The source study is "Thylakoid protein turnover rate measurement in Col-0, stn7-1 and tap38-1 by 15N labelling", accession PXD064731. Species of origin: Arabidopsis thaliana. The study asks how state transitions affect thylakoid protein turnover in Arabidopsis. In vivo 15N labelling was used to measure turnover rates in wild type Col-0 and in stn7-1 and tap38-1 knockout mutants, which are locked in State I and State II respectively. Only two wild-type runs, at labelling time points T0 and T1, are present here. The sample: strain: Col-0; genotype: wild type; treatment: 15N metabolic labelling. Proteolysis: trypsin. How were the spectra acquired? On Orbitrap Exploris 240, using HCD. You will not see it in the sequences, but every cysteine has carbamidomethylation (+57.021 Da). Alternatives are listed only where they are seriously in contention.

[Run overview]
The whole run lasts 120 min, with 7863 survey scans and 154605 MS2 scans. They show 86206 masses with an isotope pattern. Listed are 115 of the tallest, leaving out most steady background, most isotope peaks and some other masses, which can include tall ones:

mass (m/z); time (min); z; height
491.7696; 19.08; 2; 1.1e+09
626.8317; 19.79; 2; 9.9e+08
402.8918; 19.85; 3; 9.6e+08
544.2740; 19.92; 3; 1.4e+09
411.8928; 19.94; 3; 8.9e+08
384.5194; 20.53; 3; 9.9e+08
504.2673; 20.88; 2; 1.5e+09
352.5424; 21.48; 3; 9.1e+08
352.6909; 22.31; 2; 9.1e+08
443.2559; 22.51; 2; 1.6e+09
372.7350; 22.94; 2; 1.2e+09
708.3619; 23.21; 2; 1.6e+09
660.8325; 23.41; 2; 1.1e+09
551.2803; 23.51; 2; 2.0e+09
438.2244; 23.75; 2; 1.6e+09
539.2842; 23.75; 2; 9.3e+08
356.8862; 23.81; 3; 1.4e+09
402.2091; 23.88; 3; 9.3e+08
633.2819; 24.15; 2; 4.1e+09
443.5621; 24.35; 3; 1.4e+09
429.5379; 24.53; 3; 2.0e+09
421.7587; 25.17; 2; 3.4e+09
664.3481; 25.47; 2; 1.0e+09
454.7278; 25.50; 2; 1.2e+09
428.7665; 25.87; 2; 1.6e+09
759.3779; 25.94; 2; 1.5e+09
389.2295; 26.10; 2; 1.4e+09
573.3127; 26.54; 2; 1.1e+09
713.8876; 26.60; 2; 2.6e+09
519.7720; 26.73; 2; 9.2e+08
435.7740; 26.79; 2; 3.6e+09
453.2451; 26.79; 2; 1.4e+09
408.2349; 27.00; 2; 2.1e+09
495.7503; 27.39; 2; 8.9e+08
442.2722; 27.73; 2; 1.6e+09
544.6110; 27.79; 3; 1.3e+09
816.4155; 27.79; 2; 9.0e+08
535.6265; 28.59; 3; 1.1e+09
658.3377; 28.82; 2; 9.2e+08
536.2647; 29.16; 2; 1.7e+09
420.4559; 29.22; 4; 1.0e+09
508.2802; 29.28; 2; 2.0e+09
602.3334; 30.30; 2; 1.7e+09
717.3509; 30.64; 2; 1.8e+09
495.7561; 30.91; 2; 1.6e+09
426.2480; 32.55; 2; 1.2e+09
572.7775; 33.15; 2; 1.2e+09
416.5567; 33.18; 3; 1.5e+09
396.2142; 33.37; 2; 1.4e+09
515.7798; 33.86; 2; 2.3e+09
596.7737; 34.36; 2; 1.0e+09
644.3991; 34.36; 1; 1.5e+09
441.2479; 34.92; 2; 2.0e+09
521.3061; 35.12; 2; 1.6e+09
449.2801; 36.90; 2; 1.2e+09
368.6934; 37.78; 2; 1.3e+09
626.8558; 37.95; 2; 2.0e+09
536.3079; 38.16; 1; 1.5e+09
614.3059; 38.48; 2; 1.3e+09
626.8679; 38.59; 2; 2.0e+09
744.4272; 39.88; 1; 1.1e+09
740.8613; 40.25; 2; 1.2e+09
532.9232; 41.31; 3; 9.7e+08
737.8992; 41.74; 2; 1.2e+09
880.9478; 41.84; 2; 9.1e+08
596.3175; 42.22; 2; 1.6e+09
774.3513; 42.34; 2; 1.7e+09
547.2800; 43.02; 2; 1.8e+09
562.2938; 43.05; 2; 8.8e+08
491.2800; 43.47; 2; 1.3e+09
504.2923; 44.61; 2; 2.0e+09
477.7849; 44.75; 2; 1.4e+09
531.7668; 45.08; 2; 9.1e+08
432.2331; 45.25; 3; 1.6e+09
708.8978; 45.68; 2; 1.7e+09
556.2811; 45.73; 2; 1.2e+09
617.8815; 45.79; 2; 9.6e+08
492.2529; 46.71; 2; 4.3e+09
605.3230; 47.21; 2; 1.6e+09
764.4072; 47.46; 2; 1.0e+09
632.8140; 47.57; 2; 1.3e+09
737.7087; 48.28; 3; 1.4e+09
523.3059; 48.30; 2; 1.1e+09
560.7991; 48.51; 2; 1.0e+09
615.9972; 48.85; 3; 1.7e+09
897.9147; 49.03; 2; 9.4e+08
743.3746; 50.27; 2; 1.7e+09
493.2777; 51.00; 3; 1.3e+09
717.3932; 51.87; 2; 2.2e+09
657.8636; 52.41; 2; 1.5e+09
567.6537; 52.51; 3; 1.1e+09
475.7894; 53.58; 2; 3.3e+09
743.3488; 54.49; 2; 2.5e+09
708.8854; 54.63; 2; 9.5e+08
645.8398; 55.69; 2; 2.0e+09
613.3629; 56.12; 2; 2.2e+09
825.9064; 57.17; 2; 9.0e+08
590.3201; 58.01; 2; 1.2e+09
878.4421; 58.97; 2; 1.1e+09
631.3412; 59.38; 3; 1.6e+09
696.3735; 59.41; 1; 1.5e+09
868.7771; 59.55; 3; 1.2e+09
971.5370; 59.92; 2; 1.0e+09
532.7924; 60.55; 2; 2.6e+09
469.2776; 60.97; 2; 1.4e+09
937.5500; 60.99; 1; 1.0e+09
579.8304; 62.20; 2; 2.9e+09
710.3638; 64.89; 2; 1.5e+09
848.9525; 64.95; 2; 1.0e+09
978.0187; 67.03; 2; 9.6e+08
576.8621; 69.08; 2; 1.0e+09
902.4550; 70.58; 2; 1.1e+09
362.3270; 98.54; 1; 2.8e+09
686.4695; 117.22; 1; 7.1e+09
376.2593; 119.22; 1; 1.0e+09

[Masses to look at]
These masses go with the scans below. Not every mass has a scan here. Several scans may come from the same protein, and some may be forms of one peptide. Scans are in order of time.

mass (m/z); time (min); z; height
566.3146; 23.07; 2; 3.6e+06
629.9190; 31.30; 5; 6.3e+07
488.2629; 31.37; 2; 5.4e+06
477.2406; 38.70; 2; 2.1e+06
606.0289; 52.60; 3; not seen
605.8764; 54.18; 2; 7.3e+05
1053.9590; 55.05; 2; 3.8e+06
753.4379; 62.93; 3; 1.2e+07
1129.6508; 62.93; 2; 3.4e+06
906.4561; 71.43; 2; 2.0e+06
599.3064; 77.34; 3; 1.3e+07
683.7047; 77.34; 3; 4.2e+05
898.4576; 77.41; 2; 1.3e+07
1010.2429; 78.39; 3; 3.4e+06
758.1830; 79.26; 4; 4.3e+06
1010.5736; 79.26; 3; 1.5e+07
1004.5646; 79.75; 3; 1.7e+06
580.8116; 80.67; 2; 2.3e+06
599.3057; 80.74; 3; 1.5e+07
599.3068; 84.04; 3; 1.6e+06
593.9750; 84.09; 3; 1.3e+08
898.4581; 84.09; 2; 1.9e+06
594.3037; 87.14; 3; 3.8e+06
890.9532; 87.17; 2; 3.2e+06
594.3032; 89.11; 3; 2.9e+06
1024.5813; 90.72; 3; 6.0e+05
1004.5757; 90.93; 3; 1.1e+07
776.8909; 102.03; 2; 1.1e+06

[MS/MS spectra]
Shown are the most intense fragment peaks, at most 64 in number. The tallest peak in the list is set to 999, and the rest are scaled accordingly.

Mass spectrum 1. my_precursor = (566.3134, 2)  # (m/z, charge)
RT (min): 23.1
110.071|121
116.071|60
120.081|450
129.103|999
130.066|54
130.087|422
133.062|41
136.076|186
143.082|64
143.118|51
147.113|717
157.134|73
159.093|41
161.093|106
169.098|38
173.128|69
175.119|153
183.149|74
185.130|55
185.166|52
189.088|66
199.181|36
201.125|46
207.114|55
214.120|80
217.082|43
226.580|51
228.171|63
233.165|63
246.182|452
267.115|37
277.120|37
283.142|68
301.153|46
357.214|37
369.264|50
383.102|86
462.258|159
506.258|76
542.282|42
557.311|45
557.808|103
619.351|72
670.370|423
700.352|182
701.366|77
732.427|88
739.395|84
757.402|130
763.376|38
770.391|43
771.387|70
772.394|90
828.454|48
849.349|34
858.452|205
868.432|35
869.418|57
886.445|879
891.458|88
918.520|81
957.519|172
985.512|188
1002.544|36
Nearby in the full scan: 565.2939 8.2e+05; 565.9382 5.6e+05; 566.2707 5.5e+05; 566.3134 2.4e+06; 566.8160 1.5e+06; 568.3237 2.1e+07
Hits:
#1 RIVWDSEVK | very high, 99%
Source protein: ATP synthase epsilon chain, chloroplastic (atpE, P09468)
Explained peaks:
147.113,y1
246.182,y2
462.258,y4
369.264,b3
670.370,b5
757.402,b6
886.445,b7
985.512,b8
129.103,y1-H2O
130.087,y1-NH3
228.171,y2-H2O
357.214,y3-H2O
739.395,b6-H2O
868.432,b7-H2O
869.418,b7-NH3
858.452,a7
957.519,a8
557.311,parent-H2O²⁺
189.088,internal SE-CO
217.082,internal SE
159.093,immonium W

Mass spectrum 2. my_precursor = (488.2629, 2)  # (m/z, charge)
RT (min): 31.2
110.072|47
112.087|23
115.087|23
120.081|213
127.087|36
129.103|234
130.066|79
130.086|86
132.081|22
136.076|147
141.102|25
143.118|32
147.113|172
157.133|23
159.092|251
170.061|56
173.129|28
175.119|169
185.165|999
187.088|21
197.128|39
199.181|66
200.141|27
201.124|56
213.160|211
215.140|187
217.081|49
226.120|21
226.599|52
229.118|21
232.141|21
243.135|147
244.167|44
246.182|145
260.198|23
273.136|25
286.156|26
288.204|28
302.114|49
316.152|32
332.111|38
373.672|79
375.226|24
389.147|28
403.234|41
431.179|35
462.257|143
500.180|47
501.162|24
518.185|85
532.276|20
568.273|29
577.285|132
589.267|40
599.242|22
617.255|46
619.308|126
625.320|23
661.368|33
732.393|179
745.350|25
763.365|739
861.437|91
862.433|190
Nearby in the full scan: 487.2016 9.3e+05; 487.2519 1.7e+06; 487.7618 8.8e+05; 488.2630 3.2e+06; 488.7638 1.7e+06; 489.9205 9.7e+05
Compared with scan 1, the neutral mass is about 156.10 Da lighter. The peaks in common include that scan's y1, y2 and y4. Shifted by that mass: that scan's b3 to 213.160 (b2 here).
Hits:
#1 IVWDSEVK | very high, 99%
Source protein: ATP synthase epsilon chain, chloroplastic (atpE, P09468)
Explained peaks:
147.113,y1
246.182,y2
375.226,y3
462.257,y4
577.285,y5
763.365,y6
862.433,y7
213.160,b2
129.103,y1-H2O
130.086,y1-NH3
745.350,y6-H2O
373.672,y6-NH3²⁺
185.165,a2
201.124,internal EV-CO
217.081,internal SE
229.118,internal EV
286.156,internal VW
302.114,internal WD
316.152,internal SEV
332.111,internal DSE
389.147,internal WDS
431.179,internal DSEV
159.092,immonium W

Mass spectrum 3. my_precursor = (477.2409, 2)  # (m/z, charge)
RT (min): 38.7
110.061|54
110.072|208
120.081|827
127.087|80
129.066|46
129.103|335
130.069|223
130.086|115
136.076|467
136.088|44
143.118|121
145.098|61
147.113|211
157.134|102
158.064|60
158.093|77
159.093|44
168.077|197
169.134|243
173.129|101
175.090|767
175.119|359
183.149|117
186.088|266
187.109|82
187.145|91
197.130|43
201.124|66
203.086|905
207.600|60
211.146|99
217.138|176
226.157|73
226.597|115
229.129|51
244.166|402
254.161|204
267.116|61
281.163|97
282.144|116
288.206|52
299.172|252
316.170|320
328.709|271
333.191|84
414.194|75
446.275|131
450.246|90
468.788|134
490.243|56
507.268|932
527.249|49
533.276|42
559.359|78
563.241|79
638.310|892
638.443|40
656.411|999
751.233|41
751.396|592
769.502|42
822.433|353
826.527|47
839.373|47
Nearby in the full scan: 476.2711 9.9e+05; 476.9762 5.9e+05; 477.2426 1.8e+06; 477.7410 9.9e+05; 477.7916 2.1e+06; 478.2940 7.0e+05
Hits:
#1 MALMGGFAR | very high, 99%
Source protein: ATP synthase epsilon chain, chloroplastic (atpE, P09468)
Explained peaks:
175.119,y1
450.246,y4
507.268,y5
638.310,y6
751.396,y7
822.433,y8
203.086,b2
316.170,b3
158.093,y1-NH3
229.129,y2-NH3
490.243,y5-NH3
175.090,a2
120.081,immonium F

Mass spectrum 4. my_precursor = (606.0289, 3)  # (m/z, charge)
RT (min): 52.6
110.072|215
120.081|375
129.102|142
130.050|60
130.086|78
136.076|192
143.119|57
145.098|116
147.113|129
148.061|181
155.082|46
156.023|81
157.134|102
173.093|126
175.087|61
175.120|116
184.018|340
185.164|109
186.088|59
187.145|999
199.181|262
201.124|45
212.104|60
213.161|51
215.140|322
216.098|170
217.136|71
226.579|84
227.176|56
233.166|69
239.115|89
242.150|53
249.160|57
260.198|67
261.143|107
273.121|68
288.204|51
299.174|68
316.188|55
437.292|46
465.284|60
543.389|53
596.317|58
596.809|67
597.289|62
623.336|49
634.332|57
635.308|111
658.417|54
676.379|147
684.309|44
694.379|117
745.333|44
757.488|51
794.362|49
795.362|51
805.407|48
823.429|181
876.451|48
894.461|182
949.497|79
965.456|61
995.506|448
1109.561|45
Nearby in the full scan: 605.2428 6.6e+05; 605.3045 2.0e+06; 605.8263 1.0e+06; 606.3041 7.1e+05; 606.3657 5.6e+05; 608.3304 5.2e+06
Hits:
#1 VLANHAPIATAVDIGILK | high, 90%
Source protein: ATP synthase epsilon chain, chloroplastic (atpE, P09468)
Explained peaks:
147.113,y1
260.198,y2
187.145,y3²⁺
543.389,y5
658.417,y6
757.488,y7
465.284,y9²⁺
213.161,b2
129.102,y1-H2O
130.086,y1-NH3
185.164,a2
299.174,internal LAN
110.072,immonium H

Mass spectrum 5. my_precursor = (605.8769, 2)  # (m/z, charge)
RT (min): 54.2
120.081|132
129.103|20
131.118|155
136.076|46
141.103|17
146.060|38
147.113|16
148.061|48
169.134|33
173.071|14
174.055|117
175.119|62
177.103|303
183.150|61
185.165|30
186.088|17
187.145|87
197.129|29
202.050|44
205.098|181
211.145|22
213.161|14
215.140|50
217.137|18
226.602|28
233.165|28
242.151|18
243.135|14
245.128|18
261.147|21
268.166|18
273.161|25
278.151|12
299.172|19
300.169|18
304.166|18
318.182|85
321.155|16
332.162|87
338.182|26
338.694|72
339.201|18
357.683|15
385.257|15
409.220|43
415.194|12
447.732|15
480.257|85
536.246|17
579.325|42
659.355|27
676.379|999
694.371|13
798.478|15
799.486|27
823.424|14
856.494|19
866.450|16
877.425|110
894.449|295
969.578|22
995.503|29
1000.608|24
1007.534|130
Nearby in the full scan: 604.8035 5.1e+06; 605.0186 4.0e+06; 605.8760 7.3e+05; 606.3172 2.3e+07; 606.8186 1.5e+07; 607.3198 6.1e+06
Hits: no confident match

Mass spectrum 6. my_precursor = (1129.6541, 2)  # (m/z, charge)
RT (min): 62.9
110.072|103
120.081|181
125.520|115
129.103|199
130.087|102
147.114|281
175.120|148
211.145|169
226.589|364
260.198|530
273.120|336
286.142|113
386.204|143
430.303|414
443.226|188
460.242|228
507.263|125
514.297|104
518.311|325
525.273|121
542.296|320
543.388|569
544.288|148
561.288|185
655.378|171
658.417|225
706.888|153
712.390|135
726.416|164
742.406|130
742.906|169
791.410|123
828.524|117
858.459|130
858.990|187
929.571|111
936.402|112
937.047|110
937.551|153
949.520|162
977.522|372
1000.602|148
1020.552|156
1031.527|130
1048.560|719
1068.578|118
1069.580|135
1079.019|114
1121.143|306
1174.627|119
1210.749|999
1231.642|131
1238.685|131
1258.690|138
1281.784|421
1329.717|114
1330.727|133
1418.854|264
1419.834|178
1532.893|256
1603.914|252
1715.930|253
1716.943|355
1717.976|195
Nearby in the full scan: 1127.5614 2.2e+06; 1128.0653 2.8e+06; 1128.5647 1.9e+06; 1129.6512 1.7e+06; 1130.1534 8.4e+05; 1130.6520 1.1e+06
Compared with scan 4, this peptide measures about 442.23 Da heavier. Recurring here: scan 4's y1, y2, y5 and y6. Shifted by that mass: that scan's b2 to 655.378 (b7 here).
Hits:
#1 SGQIGVLANHAPIATAVDIGILK | very high, 99%
Source protein: ATP synthase epsilon chain, chloroplastic (atpE, P09468)
Explained peaks:
147.114,y1
260.198,y2
430.303,y4
543.388,y5
658.417,y6
828.524,y8
929.571,y9
1000.602,y10
1210.749,y12
1281.784,y13
1418.854,y14
1532.893,y15
1603.914,y16
937.047,y19²⁺
273.120,b3
386.204,b4
443.226,b5
542.296,b6
655.378,b7
726.416,b8
977.522,b10
1048.560,b11
1258.690,b13
1329.717,b14
1715.930,b18
858.459,b18²⁺
129.103,y1-H2O
130.087,y1-NH3
525.273,b6-NH3
1031.527,b11-NH3
706.888,b15-H2O²⁺
742.406,b16-H2O²⁺
742.906,b16-NH3²⁺
514.297,a6
949.520,a10
1121.143,parent-NH3²⁺
211.145,internal PI
286.142,internal AVD
110.072,immonium H
937.551,y19²⁺ M+1
1330.727,b14 M+1
1716.943,b18 M+1

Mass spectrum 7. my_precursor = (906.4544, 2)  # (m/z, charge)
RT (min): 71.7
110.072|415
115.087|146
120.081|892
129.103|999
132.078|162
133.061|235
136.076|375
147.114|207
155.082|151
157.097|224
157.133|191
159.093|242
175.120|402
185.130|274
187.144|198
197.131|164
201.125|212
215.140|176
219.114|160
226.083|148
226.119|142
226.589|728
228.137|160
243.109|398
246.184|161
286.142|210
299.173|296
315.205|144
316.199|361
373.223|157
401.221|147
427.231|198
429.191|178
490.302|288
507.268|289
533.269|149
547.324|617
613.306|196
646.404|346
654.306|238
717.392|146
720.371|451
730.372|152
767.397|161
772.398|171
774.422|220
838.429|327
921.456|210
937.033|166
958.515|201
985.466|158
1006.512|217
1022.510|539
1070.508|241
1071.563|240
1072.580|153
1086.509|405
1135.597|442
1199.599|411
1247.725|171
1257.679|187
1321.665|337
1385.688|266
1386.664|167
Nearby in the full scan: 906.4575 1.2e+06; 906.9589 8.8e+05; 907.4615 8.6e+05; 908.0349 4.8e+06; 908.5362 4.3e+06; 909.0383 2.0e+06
Hits:
#1 LANQWLTM(+15.99)ALM(+15.99)GGFAR | very high, 99%
Source protein: ATP synthase epsilon chain, chloroplastic (atpE, P09468)
Explained peaks:
175.120,y1
507.268,y5
654.306,y6
767.397,y7
838.429,y8
985.466,y9
1086.509,y10
1199.599,y11
1385.688,y12
185.130,b2
299.173,b3
427.231,b4
613.306,b5
1022.510,y10-CH4SO
1135.597,y11-CH4SO
157.133,a2
401.221,internal WLT
429.191,internal NQW
120.081,immonium F
159.093,immonium W

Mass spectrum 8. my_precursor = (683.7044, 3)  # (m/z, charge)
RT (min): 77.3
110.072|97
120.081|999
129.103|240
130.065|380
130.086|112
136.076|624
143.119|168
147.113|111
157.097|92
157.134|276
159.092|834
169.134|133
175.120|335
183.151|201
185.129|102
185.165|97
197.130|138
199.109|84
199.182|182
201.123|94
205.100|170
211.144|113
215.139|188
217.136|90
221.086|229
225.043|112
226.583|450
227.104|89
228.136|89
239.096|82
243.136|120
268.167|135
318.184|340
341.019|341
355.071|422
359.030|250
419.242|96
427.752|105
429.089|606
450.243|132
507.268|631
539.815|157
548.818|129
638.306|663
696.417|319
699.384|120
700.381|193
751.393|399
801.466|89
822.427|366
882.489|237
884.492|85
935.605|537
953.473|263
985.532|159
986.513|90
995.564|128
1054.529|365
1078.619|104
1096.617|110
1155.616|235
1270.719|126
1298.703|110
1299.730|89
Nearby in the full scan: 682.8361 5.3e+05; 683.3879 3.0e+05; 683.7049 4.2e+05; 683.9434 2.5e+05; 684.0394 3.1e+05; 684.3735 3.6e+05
Against scan 3, this peptide measures about 1095.62 Da heavier. Recurring here: scan 3's y1, y4, y5, y6, y7 and y8. Moved by the same mass: that scan's b2 to 1298.703 (b11 here).
Hits:
#1 IRLANQWLTMALMGGFAR | very high, 99%
Source protein: ATP synthase epsilon chain, chloroplastic (atpE, P09468)
Explained peaks:
175.120,y1
450.243,y4
507.268,y5
638.306,y6
751.393,y7
822.427,y8
953.473,y9
1054.529,y10
696.417,b6
882.489,b7
995.564,b8
1096.617,b9
548.818,b9²⁺
1298.703,b11
1078.619,b9-H2O
539.815,b9-H2O²⁺
157.134,internal LA-CO
185.129,internal LA
197.130,internal LT-H2O
215.139,internal LT
120.081,immonium F
159.092,immonium W

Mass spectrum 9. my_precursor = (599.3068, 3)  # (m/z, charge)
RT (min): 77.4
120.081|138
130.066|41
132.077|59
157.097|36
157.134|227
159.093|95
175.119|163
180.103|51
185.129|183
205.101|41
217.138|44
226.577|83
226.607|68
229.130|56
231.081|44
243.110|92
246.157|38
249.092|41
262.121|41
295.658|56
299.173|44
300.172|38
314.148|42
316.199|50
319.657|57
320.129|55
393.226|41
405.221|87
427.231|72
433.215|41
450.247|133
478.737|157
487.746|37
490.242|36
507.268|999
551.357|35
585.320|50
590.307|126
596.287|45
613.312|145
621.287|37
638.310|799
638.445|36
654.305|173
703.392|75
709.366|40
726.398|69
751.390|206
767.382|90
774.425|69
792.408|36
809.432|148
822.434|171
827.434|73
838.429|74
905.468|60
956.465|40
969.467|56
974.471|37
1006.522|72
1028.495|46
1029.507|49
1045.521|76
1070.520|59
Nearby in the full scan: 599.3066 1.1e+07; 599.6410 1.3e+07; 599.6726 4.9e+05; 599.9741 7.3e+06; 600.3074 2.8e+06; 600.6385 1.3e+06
Compared with scan 7, the neutral mass is about 16.00 Da lighter. Recurring here: scan 7's b2, b3, b4, b5, y1 and y5. Shifted by that mass: scan 7's y6 to 638.310, y7 to 751.390, y8 to 822.434, y9 to 969.467, y10 to 1070.520.
Hits:
#1 LANQWLTM(+15.99)ALMGGFAR | very high, 99%
Source protein: ATP synthase epsilon chain, chloroplastic (atpE, P09468)
Explained peaks:
175.119,y1
246.157,y2
393.226,y3
450.247,y4
507.268,y5
638.310,y6
319.657,y6²⁺
751.390,y7
822.434,y8
969.467,y9
1070.520,y10
185.129,b2
299.173,b3
427.231,b4
613.312,b5
726.398,b6
827.434,b7
974.471,b8
1045.521,b9
229.130,y2-NH3
433.215,y4-NH3
490.242,y5-NH3
621.287,y6-NH3
905.468,y9-CH4SO
1006.522,y10-CH4SO
596.287,b5-NH3
709.366,b6-NH3
809.432,b7-H2O
956.465,b8-H2O
1028.495,b9-NH3
157.134,a2
585.320,a5
231.081,internal TM(+15.99)-H2O
243.110,internal NQ
249.092,internal TM(+15.99)
262.121,internal GGF
300.172,internal WL
314.148,internal ANQ
320.129,internal TM(+15.99)A
120.081,immonium F
159.093,immonium W
1029.507,b9-NH3 M+1

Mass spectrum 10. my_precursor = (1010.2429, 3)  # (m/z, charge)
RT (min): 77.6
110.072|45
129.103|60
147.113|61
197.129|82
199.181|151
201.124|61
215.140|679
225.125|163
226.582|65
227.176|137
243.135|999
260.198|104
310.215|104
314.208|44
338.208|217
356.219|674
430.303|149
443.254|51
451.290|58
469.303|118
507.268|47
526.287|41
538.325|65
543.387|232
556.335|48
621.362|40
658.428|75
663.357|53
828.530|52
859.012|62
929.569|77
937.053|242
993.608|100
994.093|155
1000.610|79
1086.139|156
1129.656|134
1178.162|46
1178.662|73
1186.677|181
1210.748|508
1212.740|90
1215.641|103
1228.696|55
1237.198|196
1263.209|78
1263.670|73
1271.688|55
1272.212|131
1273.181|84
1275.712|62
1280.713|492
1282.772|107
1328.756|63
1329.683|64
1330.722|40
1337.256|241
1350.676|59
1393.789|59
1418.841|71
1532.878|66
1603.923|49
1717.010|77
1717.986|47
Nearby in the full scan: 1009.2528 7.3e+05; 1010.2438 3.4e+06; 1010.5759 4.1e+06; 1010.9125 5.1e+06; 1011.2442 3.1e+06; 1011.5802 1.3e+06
Against scan 6, the neutral mass is about 770.41 Da heavier. Shared peaks include scan 6's y8, y9, y10, y12, y14, y15, y16 and y19²⁺.
Hits:
#1 EIILSTNSGQIGVLANHAPIATAVDIGILK | very high, 99%
Source protein: ATP synthase epsilon chain, chloroplastic (atpE, P09468)
Explained peaks:
147.113,y1
260.198,y2
430.303,y4
543.387,y5
828.530,y8
929.569,y9
1000.610,y10
1210.748,y12
1418.841,y14
1532.878,y15
1603.923,y16
1717.010,y17
859.012,y17²⁺
937.053,y19²⁺
993.608,y20²⁺
1086.139,y22²⁺
1129.656,y23²⁺
1186.677,y24²⁺
1237.198,y25²⁺
1280.713,y26²⁺
1337.256,y27²⁺
1393.789,y28²⁺
243.135,b2
356.219,b3
469.303,b4
556.335,b5
129.103,y1-H2O
1178.162,y24-NH3²⁺
1228.696,y25-NH3²⁺
1271.688,y26-H2O²⁺
1272.212,y26-NH3²⁺
1328.756,y27-NH3²⁺
225.125,b2-H2O
338.208,b3-H2O
451.290,b4-H2O
538.325,b5-H2O
215.140,a2
199.181,internal II-CO
201.124,internal LS
227.176,internal II
314.208,internal ILS
110.072,immonium H
1178.662,y24-NH3²⁺ M+1

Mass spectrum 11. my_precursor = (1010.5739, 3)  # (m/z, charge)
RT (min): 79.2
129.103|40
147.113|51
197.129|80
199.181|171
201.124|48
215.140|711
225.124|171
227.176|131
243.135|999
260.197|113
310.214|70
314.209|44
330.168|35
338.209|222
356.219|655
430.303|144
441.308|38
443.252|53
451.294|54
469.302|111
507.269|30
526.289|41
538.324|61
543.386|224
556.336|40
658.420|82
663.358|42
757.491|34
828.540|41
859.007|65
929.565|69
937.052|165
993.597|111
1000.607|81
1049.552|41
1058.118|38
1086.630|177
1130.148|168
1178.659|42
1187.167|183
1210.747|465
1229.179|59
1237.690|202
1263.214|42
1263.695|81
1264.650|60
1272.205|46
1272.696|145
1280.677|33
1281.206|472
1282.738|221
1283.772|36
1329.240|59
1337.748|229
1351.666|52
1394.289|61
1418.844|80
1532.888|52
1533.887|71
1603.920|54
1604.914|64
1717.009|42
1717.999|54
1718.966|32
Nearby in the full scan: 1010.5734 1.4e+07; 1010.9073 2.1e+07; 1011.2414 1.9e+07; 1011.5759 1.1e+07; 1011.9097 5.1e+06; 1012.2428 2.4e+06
Relative to scan 10, the neutral mass is about 0.99 Da heavier. Shared peaks include scan 10's y12, y14, y15, y16, y17, y17²⁺, y19²⁺ and y20²⁺. Moved by the same mass, divided by the ion's charge: scan 10's y22²⁺ to 1086.630, y23²⁺ to 1130.148, y24²⁺ to 1187.167, y25²⁺ to 1237.690, y26²⁺ to 1281.206.
Hits:
#1 EIILSTNSGQ(+0.98)IGVLANHAPIATAVDIGILK | very high, 98%
Source protein: ATP synthase epsilon chain, chloroplastic (atpE, P09468)
Explained peaks:
147.113,y1
260.197,y2
430.303,y4
543.386,y5
658.420,y6
757.491,y7
929.565,y9
1000.607,y10
1210.747,y12
1418.844,y14
1532.888,y15
1603.920,y16
1717.009,y17
859.007,y17²⁺
937.052,y19²⁺
993.597,y20²⁺
1058.118,y21²⁺
1086.630,y22²⁺
1130.148,y23²⁺
1187.167,y24²⁺
1237.690,y25²⁺
1281.206,y26²⁺
1337.748,y27²⁺
1394.289,y28²⁺
243.135,b2
356.219,b3
469.302,b4
556.336,b5
129.103,y1-H2O
1178.659,y24-NH3²⁺
1229.179,y25-NH3²⁺
1272.205,y26-H2O²⁺
1272.696,y26-NH3²⁺
1329.240,y27-NH3²⁺
225.124,b2-H2O
338.209,b3-H2O
451.294,b4-H2O
538.324,b5-H2O
215.140,a2
441.308,a4
199.181,internal II-CO
201.124,internal LS
227.176,internal II
314.209,internal ILS
1533.887,y15 M+1
1604.914,y16 M+1
1717.999,y17 M+1

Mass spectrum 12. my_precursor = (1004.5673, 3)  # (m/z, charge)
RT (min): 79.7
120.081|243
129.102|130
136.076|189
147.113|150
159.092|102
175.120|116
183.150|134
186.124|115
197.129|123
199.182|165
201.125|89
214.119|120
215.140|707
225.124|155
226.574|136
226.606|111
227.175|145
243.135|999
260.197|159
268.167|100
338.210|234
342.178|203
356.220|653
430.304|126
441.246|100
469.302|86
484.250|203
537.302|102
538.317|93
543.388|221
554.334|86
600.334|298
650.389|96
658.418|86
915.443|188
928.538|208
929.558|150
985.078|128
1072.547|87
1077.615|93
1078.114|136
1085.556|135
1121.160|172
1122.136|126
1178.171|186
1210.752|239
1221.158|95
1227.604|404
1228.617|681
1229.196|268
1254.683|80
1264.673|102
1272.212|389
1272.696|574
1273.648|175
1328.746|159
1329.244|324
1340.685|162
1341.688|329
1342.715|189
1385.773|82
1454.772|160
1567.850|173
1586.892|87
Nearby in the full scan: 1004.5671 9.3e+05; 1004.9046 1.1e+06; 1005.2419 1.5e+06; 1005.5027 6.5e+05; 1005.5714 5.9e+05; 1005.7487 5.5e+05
Against scan 10, the neutral mass is about 17.03 Da lighter. The peaks in common include scan 10's b3, b4, y1, y2, y4, y5, y9 and y12. Shifted by that mass, divided by the ion's charge: scan 10's y16 to 1586.892, y19²⁺ to 928.538, y20²⁺ to 985.078, y22²⁺ to 1077.615, y24²⁺ to 1178.171.
Hits:
#1 EIILSTNSGQIGVLAN(-17.03)HAPIATAVDIGILK | moderate, 70%
Source protein: ATP synthase epsilon chain, chloroplastic (atpE, P09468), if the peptide is right
Explained peaks:
147.113,y1
260.197,y2
430.304,y4
543.388,y5
658.418,y6
929.558,y9
1210.752,y12
1586.892,y16
928.538,y19²⁺
985.078,y20²⁺
1077.615,y22²⁺
1178.171,y24²⁺
1272.212,y26²⁺
1328.746,y27²⁺
243.135,b2
356.220,b3
469.302,b4
129.102,y1-H2O
225.124,b2-H2O
338.210,b3-H2O
538.317,b5-H2O
215.140,a2
199.182,internal II-CO
201.125,internal LS
227.175,internal II
1078.114,y22²⁺ M+1
1329.244,y27²⁺ M+1

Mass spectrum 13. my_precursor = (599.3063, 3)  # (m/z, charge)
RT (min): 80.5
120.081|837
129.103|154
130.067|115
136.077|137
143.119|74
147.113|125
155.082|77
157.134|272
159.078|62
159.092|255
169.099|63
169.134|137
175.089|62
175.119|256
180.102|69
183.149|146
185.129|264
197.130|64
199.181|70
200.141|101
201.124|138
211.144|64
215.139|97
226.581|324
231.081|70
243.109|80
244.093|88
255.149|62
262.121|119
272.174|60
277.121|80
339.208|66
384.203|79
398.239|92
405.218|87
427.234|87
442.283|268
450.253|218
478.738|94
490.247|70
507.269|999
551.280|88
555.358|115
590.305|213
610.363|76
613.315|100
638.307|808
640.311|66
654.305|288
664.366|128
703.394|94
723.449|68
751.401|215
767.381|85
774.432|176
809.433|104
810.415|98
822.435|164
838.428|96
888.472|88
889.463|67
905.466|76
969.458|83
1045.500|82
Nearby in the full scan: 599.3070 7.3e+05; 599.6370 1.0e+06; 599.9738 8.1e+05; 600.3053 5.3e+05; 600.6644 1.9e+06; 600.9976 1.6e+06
The same precursor as scan 9, but 3 min later. Recurring here: scan 9's b9, y1, y4, y5, y6, y7, y8 and y9.
Hits:
#1 LANQWLTM(+15.99)ALMGGFAR | high, 90%
#2 LANQWLTMALM(+15.99)GGFAR | very low, 5%
Source protein: ATP synthase epsilon chain, chloroplastic (atpE, P09468)
Explained peaks (top candidate):
175.119,y1
450.253,y4
507.269,y5
638.307,y6
751.401,y7
822.435,y8
969.458,y9
185.129,b2
427.234,b4
613.315,b5
1045.500,b9
490.247,y5-NH3
905.466,y9-CH4SO
809.433,b7-H2O
810.415,b7-NH3
157.134,a2
197.130,internal LT-H2O
215.139,internal LT
243.109,internal NQ
262.121,internal GGF
120.081,immonium F
159.092,immonium W

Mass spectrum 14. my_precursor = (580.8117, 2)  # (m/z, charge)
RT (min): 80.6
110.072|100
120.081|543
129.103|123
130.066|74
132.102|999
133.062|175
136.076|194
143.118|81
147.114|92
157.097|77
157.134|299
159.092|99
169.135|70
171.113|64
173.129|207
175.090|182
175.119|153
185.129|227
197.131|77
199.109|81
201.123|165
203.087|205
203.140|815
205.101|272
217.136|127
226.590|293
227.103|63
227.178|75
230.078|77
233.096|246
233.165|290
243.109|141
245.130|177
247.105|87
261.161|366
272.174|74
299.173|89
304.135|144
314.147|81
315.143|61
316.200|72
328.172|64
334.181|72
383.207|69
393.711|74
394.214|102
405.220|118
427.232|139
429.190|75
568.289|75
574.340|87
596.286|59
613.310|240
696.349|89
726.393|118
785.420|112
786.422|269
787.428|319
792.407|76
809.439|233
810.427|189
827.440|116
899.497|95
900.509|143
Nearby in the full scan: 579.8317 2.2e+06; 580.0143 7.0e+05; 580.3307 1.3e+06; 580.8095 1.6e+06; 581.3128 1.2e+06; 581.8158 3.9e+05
Against scan 13, this peptide measures about 635.29 Da lighter. Shared peaks include scan 13's b2, b4 and b5.
Hits:
#1 LANQWLTMAL | very high, 99%
Source protein: ATP synthase epsilon chain, chloroplastic (atpE, P09468)
Explained peaks:
132.102,y1
203.140,y2
334.181,y3
185.129,b2
299.173,b3
427.232,b4
613.310,b5
726.393,b6
827.440,b7
596.286,b5-NH3
809.439,b7-H2O
157.134,a2
304.135,internal TMA
314.147,internal ANQ
429.190,internal NQW
159.092,immonium W

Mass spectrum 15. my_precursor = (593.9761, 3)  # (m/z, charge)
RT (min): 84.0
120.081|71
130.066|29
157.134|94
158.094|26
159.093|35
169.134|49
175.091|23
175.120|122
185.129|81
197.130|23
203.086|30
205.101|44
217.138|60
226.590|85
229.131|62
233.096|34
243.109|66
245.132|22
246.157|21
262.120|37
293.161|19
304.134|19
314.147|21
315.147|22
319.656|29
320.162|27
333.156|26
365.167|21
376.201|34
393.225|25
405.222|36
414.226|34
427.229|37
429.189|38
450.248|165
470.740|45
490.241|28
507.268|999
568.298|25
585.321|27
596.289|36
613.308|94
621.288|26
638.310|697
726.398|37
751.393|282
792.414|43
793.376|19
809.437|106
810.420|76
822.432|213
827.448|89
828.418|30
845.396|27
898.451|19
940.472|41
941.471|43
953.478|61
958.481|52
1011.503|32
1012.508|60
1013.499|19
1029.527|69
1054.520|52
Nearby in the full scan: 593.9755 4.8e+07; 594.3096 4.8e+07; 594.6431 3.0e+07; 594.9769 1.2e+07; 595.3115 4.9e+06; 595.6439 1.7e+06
Against scan 13, the neutral mass is about 15.99 Da lighter. The peaks in common include scan 13's b4, b5, y1, y4, y5, y6, y7 and y8. Shifted by that mass: scan 13's b9 to 1029.527, y9 to 953.478.
Hits:
#1 LANQWLTMALMGGFAR | very high, 99%
Source protein: ATP synthase epsilon chain, chloroplastic (atpE, P09468)
Explained peaks:
175.120,y1
246.157,y2
393.225,y3
450.248,y4
507.268,y5
638.310,y6
319.656,y6²⁺
751.393,y7
376.201,y7²⁺
822.432,y8
953.478,y9
1054.520,y10
185.129,b2
427.229,b4
613.308,b5
726.398,b6
827.448,b7
958.481,b8
1029.527,b9
158.094,y1-NH3
229.131,y2-NH3
490.241,y5-NH3
621.288,y6-NH3
596.289,b5-NH3
809.437,b7-H2O
810.420,b7-NH3
940.472,b8-H2O
1011.503,b9-H2O
157.134,a2
175.091,internal MA-CO
203.086,internal MA
205.101,internal TM-CO
217.138,internal LM-CO
233.096,internal TM
243.109,internal NQ
245.132,internal LM
262.120,internal GGF
304.134,internal TMA
314.147,internal ANQ
315.147,internal QW
333.156,internal GGFA
429.189,internal NQW
120.081,immonium F
159.093,immonium W
941.471,b8-H2O M+1

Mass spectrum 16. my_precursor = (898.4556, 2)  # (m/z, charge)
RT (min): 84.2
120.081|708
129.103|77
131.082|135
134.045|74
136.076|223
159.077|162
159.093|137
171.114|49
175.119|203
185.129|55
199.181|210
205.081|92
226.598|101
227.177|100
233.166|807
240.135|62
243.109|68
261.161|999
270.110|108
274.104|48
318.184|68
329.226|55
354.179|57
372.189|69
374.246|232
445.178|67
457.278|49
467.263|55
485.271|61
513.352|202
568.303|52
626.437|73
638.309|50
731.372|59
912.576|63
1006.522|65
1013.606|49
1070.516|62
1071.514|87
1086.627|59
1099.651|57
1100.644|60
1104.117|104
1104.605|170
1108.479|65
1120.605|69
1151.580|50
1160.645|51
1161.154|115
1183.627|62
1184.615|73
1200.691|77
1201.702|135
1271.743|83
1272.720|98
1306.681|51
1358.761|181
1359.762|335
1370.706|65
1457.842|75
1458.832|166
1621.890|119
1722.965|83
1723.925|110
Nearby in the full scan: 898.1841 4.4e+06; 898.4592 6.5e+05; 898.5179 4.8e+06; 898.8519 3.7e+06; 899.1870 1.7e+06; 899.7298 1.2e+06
The same neutral mass as scan 13, at another charge, but 4 min later. The peaks in common include scan 13's b2, y1 and y6.
Hits:
#1 LANQWLTM(+15.99)ALMGGFAR | high, 90%
Source protein: ATP synthase epsilon chain, chloroplastic (atpE, P09468)
Explained peaks:
175.119,y1
638.309,y6
1070.516,y10
185.129,b2
120.081,immonium F
159.093,immonium W

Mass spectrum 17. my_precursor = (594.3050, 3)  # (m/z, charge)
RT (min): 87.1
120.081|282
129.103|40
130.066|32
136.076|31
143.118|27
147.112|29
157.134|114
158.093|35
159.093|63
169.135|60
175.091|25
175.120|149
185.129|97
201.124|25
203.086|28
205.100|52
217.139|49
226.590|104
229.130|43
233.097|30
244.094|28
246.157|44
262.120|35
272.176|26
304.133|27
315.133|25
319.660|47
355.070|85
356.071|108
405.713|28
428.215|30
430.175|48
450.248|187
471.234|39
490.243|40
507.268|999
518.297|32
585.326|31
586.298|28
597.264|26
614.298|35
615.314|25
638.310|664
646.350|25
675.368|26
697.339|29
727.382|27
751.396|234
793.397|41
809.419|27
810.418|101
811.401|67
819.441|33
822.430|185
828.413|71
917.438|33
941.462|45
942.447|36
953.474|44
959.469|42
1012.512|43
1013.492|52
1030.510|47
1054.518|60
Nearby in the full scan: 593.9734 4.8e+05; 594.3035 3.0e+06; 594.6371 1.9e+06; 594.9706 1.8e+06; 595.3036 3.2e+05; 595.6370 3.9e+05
Relative to scan 15, this peptide measures about 0.99 Da heavier. Shared peaks include scan 15's y4, y5, y6, y6²⁺, y7, y8, y9 and y10. Shifted by that mass: that scan's b4 to 428.215, b5 to 614.298, b6 to 727.382, b8 to 959.469, b9 to 1030.510.
Hits:
#1 LAN(+0.98)QWLTMALMGGFAR | moderate, 65%
#2 LANQ(+0.98)WLTMALMGGFAR | very low, 35%
Source protein: ATP synthase epsilon chain, chloroplastic (atpE, P09468)
Explained peaks (top candidate):
175.120,y1
246.157,y2
450.248,y4
507.268,y5
638.310,y6
319.660,y6²⁺
751.396,y7
822.430,y8
953.474,y9
1054.518,y10
185.129,b2
428.215,b4
614.298,b5
727.382,b6
959.469,b8
1030.510,b9
158.093,y1-NH3
229.130,y2-NH3
490.243,y5-NH3
597.264,b5-NH3
810.418,b7-H2O
811.401,b7-NH3
941.462,b8-H2O
942.447,b8-NH3
1012.512,b9-H2O
1013.492,b9-NH3
157.134,a2
586.298,a5
175.091,internal MA-CO
203.086,internal MA
205.100,internal GF
233.097,internal TM
244.094,internal N(+0.98)Q
262.120,internal GGF
304.133,internal TMA
315.133,internal AN(+0.98)Q
430.175,internal N(+0.98)QW
120.081,immonium F
159.093,immonium W

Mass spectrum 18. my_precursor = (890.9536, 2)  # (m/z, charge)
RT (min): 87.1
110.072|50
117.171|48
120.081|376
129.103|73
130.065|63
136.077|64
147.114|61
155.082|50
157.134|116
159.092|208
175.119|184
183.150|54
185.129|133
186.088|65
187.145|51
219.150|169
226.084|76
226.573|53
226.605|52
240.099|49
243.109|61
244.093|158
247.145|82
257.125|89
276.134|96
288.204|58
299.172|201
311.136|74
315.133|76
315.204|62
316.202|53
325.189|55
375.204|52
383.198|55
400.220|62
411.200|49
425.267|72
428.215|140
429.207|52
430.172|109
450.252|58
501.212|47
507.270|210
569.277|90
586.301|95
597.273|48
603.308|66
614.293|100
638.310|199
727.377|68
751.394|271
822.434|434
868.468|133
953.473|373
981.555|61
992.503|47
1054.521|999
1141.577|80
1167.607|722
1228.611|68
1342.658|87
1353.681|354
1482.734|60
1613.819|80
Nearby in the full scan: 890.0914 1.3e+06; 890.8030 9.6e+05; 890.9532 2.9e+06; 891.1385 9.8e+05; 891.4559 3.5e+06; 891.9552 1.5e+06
Compared with scan 15, the neutral mass is about 0.99 Da heavier. Recurring here: scan 15's y1, y4, y5, y6, y7, y8, y9 and y10. Moved by the same mass: that scan's b4 to 428.215, b5 to 614.293, b6 to 727.377.
Hits:
#1 LANQ(+0.98)WLTMALMGGFAR | very high, 98%
Source protein: ATP synthase epsilon chain, chloroplastic (atpE, P09468)
Explained peaks:
175.119,y1
450.252,y4
507.270,y5
638.310,y6
751.394,y7
822.434,y8
953.473,y9
1054.521,y10
1167.607,y11
1353.681,y12
1482.734,y13
185.129,b2
299.172,b3
428.215,b4
614.293,b5
727.377,b6
597.273,b5-NH3
157.134,a2
400.220,a4
586.301,a5
186.088,internal AN
244.093,internal NQ(+0.98)
276.134,internal GFA
315.133,internal ANQ(+0.98)
430.172,internal NQ(+0.98)W
501.212,internal ANQ(+0.98)W
120.081,immonium F
159.092,immonium W

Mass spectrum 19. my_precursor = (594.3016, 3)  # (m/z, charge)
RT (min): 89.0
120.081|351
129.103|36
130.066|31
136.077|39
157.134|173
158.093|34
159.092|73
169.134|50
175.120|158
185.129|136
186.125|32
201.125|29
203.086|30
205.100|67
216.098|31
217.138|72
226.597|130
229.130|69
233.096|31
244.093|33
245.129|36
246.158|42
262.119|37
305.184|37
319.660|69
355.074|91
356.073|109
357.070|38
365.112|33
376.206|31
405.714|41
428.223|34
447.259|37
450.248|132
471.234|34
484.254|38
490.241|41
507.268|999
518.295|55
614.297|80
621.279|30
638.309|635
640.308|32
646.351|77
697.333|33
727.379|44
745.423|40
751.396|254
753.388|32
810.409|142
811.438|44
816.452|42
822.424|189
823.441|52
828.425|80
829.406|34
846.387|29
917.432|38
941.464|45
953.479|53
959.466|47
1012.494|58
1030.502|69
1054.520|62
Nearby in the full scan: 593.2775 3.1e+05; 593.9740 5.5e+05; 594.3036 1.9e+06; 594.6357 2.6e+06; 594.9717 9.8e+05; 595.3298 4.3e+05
Same neutral mass as scan 18, at another charge, but 2 min later. A modification may sit on another residue here, which would move the fragments between the two sites. The peaks in common include that scan's y1, y4, y5, y6, y7, y8, y9 and y10.
Hits:
#1 LAN(+0.98)QWLTMALMGGFAR | low, 55%
#2 LANQ(+0.98)WLTMALMGGFAR | low, 45%
Source protein: ATP synthase epsilon chain, chloroplastic (atpE, P09468)
Explained peaks (top candidate):
175.120,y1
246.158,y2
450.248,y4
507.268,y5
638.309,y6
319.660,y6²⁺
751.396,y7
376.206,y7²⁺
822.424,y8
953.479,y9
1054.520,y10
185.129,b2
614.297,b5
727.379,b6
828.425,b7
959.466,b8
1030.502,b9
158.093,y1-NH3
229.130,y2-NH3
490.241,y5-NH3
621.279,y6-NH3
810.409,b7-H2O
941.464,b8-H2O
1012.494,b9-H2O
157.134,a2
203.086,internal MA
205.100,internal TM-CO
216.098,internal N(+0.98)Q-CO
233.096,internal TM
244.093,internal N(+0.98)Q
262.119,internal GGF
120.081,immonium F
159.092,immonium W

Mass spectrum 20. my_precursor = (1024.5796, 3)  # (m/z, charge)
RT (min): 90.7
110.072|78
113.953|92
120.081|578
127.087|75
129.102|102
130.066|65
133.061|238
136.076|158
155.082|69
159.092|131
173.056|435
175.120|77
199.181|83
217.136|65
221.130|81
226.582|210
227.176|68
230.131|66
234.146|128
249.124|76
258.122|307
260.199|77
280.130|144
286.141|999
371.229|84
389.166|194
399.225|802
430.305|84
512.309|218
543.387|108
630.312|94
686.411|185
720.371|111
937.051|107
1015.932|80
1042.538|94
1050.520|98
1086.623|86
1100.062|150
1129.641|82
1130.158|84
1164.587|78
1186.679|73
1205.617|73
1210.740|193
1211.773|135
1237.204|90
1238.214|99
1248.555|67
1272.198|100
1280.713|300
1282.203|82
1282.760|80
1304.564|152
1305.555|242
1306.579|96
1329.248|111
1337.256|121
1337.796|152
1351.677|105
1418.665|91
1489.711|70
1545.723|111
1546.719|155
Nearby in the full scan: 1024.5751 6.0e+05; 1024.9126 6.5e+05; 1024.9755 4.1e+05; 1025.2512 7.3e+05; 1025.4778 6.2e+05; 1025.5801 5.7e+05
Hits:
#1 (+43.01)-EIILSTNSGQIGVLANHAPIATAVDIGILK | low, 40%
Source protein: ATP synthase epsilon chain, chloroplastic (atpE, P09468), if the peptide is right
Explained peaks:
260.199,y2
430.305,y4
543.387,y5
1210.740,y12
937.051,y19²⁺
1129.641,y23²⁺
1186.679,y24²⁺
1237.204,y25²⁺
1280.713,y26²⁺
1337.256,y27²⁺
173.056,b1
286.141,b2
399.225,b3
512.309,b4
129.102,y1-H2O
1272.198,y26-NH3²⁺
371.229,a3
199.181,internal II-CO
227.176,internal II
110.072,immonium H

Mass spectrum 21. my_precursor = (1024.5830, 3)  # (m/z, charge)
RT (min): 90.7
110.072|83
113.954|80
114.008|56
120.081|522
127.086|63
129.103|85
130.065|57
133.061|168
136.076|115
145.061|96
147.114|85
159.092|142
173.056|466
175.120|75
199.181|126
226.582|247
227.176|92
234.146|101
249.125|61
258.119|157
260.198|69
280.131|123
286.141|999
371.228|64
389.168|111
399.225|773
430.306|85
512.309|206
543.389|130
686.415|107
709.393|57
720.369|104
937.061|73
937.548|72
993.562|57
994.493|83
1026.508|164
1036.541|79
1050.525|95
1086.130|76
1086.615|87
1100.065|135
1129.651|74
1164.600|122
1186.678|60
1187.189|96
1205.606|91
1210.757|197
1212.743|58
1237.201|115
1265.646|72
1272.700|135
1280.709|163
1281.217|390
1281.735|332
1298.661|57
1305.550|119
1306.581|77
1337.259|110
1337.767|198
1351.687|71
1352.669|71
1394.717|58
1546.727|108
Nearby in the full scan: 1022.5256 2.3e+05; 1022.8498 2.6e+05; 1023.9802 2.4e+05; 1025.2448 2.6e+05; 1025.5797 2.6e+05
Against scan 10, the neutral mass is about 43.02 Da heavier. The peaks in common include scan 10's y12, y19²⁺, y22²⁺, y23²⁺, y24²⁺, y25²⁺, y26²⁺ and y27²⁺.
Hits:
#1 (+43.01)-EIILSTNSGQIGVLANHAPIATAVDIGILK | high, 90%
Source protein: ATP synthase epsilon chain, chloroplastic (atpE, P09468)
Explained peaks:
147.114,y1
260.198,y2
430.306,y4
543.389,y5
1210.757,y12
937.061,y19²⁺
1086.130,y22²⁺
1129.651,y23²⁺
1186.678,y24²⁺
1237.201,y25²⁺
1280.709,y26²⁺
1337.259,y27²⁺
173.056,b1
286.141,b2
399.225,b3
512.309,b4
129.103,y1-H2O
145.061,a1
371.228,a3
199.181,internal II-CO
227.176,internal II
110.072,immonium H
1187.189,y24²⁺ M+1
1281.217,y26²⁺ M+1
1337.767,y27²⁺ M+1

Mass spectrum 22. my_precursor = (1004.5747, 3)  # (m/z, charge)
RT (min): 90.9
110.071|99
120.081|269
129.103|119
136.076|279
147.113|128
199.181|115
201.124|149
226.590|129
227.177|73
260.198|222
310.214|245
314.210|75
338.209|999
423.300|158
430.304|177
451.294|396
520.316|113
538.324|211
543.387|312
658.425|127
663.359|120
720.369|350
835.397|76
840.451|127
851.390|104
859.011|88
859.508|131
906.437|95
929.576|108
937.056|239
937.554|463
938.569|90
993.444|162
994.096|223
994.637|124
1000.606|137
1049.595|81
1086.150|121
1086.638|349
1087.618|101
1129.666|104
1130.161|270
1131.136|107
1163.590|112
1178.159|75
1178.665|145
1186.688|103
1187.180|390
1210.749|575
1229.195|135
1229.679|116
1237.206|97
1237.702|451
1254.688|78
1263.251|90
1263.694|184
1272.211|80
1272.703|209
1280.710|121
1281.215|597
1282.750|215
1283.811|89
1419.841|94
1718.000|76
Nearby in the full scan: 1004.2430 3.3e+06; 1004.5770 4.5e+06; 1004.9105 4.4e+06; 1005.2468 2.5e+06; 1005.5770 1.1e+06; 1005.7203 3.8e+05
Hits: no peptide assigned

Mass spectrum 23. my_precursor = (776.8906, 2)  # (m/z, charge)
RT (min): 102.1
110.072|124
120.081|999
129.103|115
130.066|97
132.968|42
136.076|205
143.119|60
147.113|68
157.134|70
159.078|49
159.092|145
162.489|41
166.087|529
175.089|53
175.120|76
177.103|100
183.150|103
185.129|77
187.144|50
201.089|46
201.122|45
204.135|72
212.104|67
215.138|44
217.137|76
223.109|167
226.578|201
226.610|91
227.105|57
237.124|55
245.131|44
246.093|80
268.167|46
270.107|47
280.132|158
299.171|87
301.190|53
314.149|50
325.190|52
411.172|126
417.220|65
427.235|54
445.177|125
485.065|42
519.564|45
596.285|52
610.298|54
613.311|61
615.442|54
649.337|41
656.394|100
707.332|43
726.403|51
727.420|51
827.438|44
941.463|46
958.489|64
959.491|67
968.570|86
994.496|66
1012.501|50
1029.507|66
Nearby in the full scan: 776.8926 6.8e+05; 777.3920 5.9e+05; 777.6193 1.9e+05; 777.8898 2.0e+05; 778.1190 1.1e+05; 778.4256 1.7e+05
Relative to scan 15, the neutral mass is about 227.14 Da lighter. Recurring here: that scan's b2, b4, b5, b6, b7, b8 and b9. Moved by the same mass: that scan's y3 to 166.087 (y1 here), y4 to 223.109 (y2 here), y5 to 280.132 (y3 here), y6 to 411.172 (y4 here).
Hits:
#1 LANQWLTMALMGGF | very high, 99%
Source protein: ATP synthase epsilon chain, chloroplastic (atpE, P09468)
Explained peaks:
166.087,y1
223.109,y2
280.132,y3
411.172,y4
185.129,b2
299.171,b3
427.235,b4
613.311,b5
726.403,b6
827.438,b7
958.489,b8
1029.507,b9
596.285,b5-NH3
941.463,b8-NH3
1012.501,b9-NH3
157.134,a2
217.137,internal LM-CO
245.131,internal LM
246.093,internal MGG
314.149,internal ANQ
417.220,internal LTMA
120.081,immonium F
159.092,immonium W
959.491,b8 M+1

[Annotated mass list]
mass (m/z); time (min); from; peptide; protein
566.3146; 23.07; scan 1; RIVWDSEVK; atpE
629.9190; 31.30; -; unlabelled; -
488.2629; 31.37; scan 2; IVWDSEVK; atpE
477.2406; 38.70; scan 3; MALMGGFAR; atpE
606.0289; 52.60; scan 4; VLANHAPIATAVDIGILK; atpE
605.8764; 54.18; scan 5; unlabelled; -
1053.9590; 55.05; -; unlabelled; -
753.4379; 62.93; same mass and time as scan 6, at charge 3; SGQIGVLANHAPIATAVDIGILK; atpE
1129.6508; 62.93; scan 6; SGQIGVLANHAPIATAVDIGILK; atpE
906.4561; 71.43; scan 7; LANQWLTM(+15.99)ALM(+15.99)GGFAR; atpE
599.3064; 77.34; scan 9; LANQWLTM(+15.99)ALMGGFAR; atpE
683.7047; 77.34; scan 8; IRLANQWLTMALMGGFAR; atpE
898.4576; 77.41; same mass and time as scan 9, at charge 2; LANQWLTM(+15.99)ALMGGFAR; atpE
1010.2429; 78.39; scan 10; EIILSTNSGQIGVLANHAPIATAVDIGILK; atpE
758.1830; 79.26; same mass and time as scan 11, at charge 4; EIILSTNSGQ(+0.98)IGVLANHAPIATAVDIGILK; atpE
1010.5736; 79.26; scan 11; EIILSTNSGQ(+0.98)IGVLANHAPIATAVDIGILK; atpE
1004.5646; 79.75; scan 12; EIILSTNSGQIGVLAN(-17.03)HAPIATAVDIGILK (uncertain); atpE, if the peptide is right
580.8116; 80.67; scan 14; LANQWLTMAL; atpE
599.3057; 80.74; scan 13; LANQWLTM(+15.99)ALMGGFAR (site uncertain); atpE
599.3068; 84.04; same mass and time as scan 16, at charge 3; LANQWLTM(+15.99)ALMGGFAR; atpE
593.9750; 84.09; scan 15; LANQWLTMALMGGFAR; atpE
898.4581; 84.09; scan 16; LANQWLTM(+15.99)ALMGGFAR; atpE
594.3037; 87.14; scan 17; LAN(+0.98)QWLTMALMGGFAR (site uncertain); atpE
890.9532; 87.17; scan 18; LANQ(+0.98)WLTMALMGGFAR; atpE
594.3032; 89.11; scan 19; LAN(+0.98)QWLTMALMGGFAR (site uncertain); atpE
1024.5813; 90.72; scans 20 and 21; (+43.01)-EIILSTNSGQIGVLANHAPIATAVDIGILK; atpE
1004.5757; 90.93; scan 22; unlabelled; -
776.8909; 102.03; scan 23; LANQWLTMALMGGF; atpE

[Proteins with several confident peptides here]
- Scans 1, 2, 3, 4, 6, 7, 8, 9, 10, 11, 13, 14, 15, 16, 17, 18, 19, 21 and 23: 10 peptides of ATP synthase epsilon chain, chloroplastic (atpE, P09468). These scans cover residues 12-68 of its 132 residues. Scans 12 and 20 may belong here too.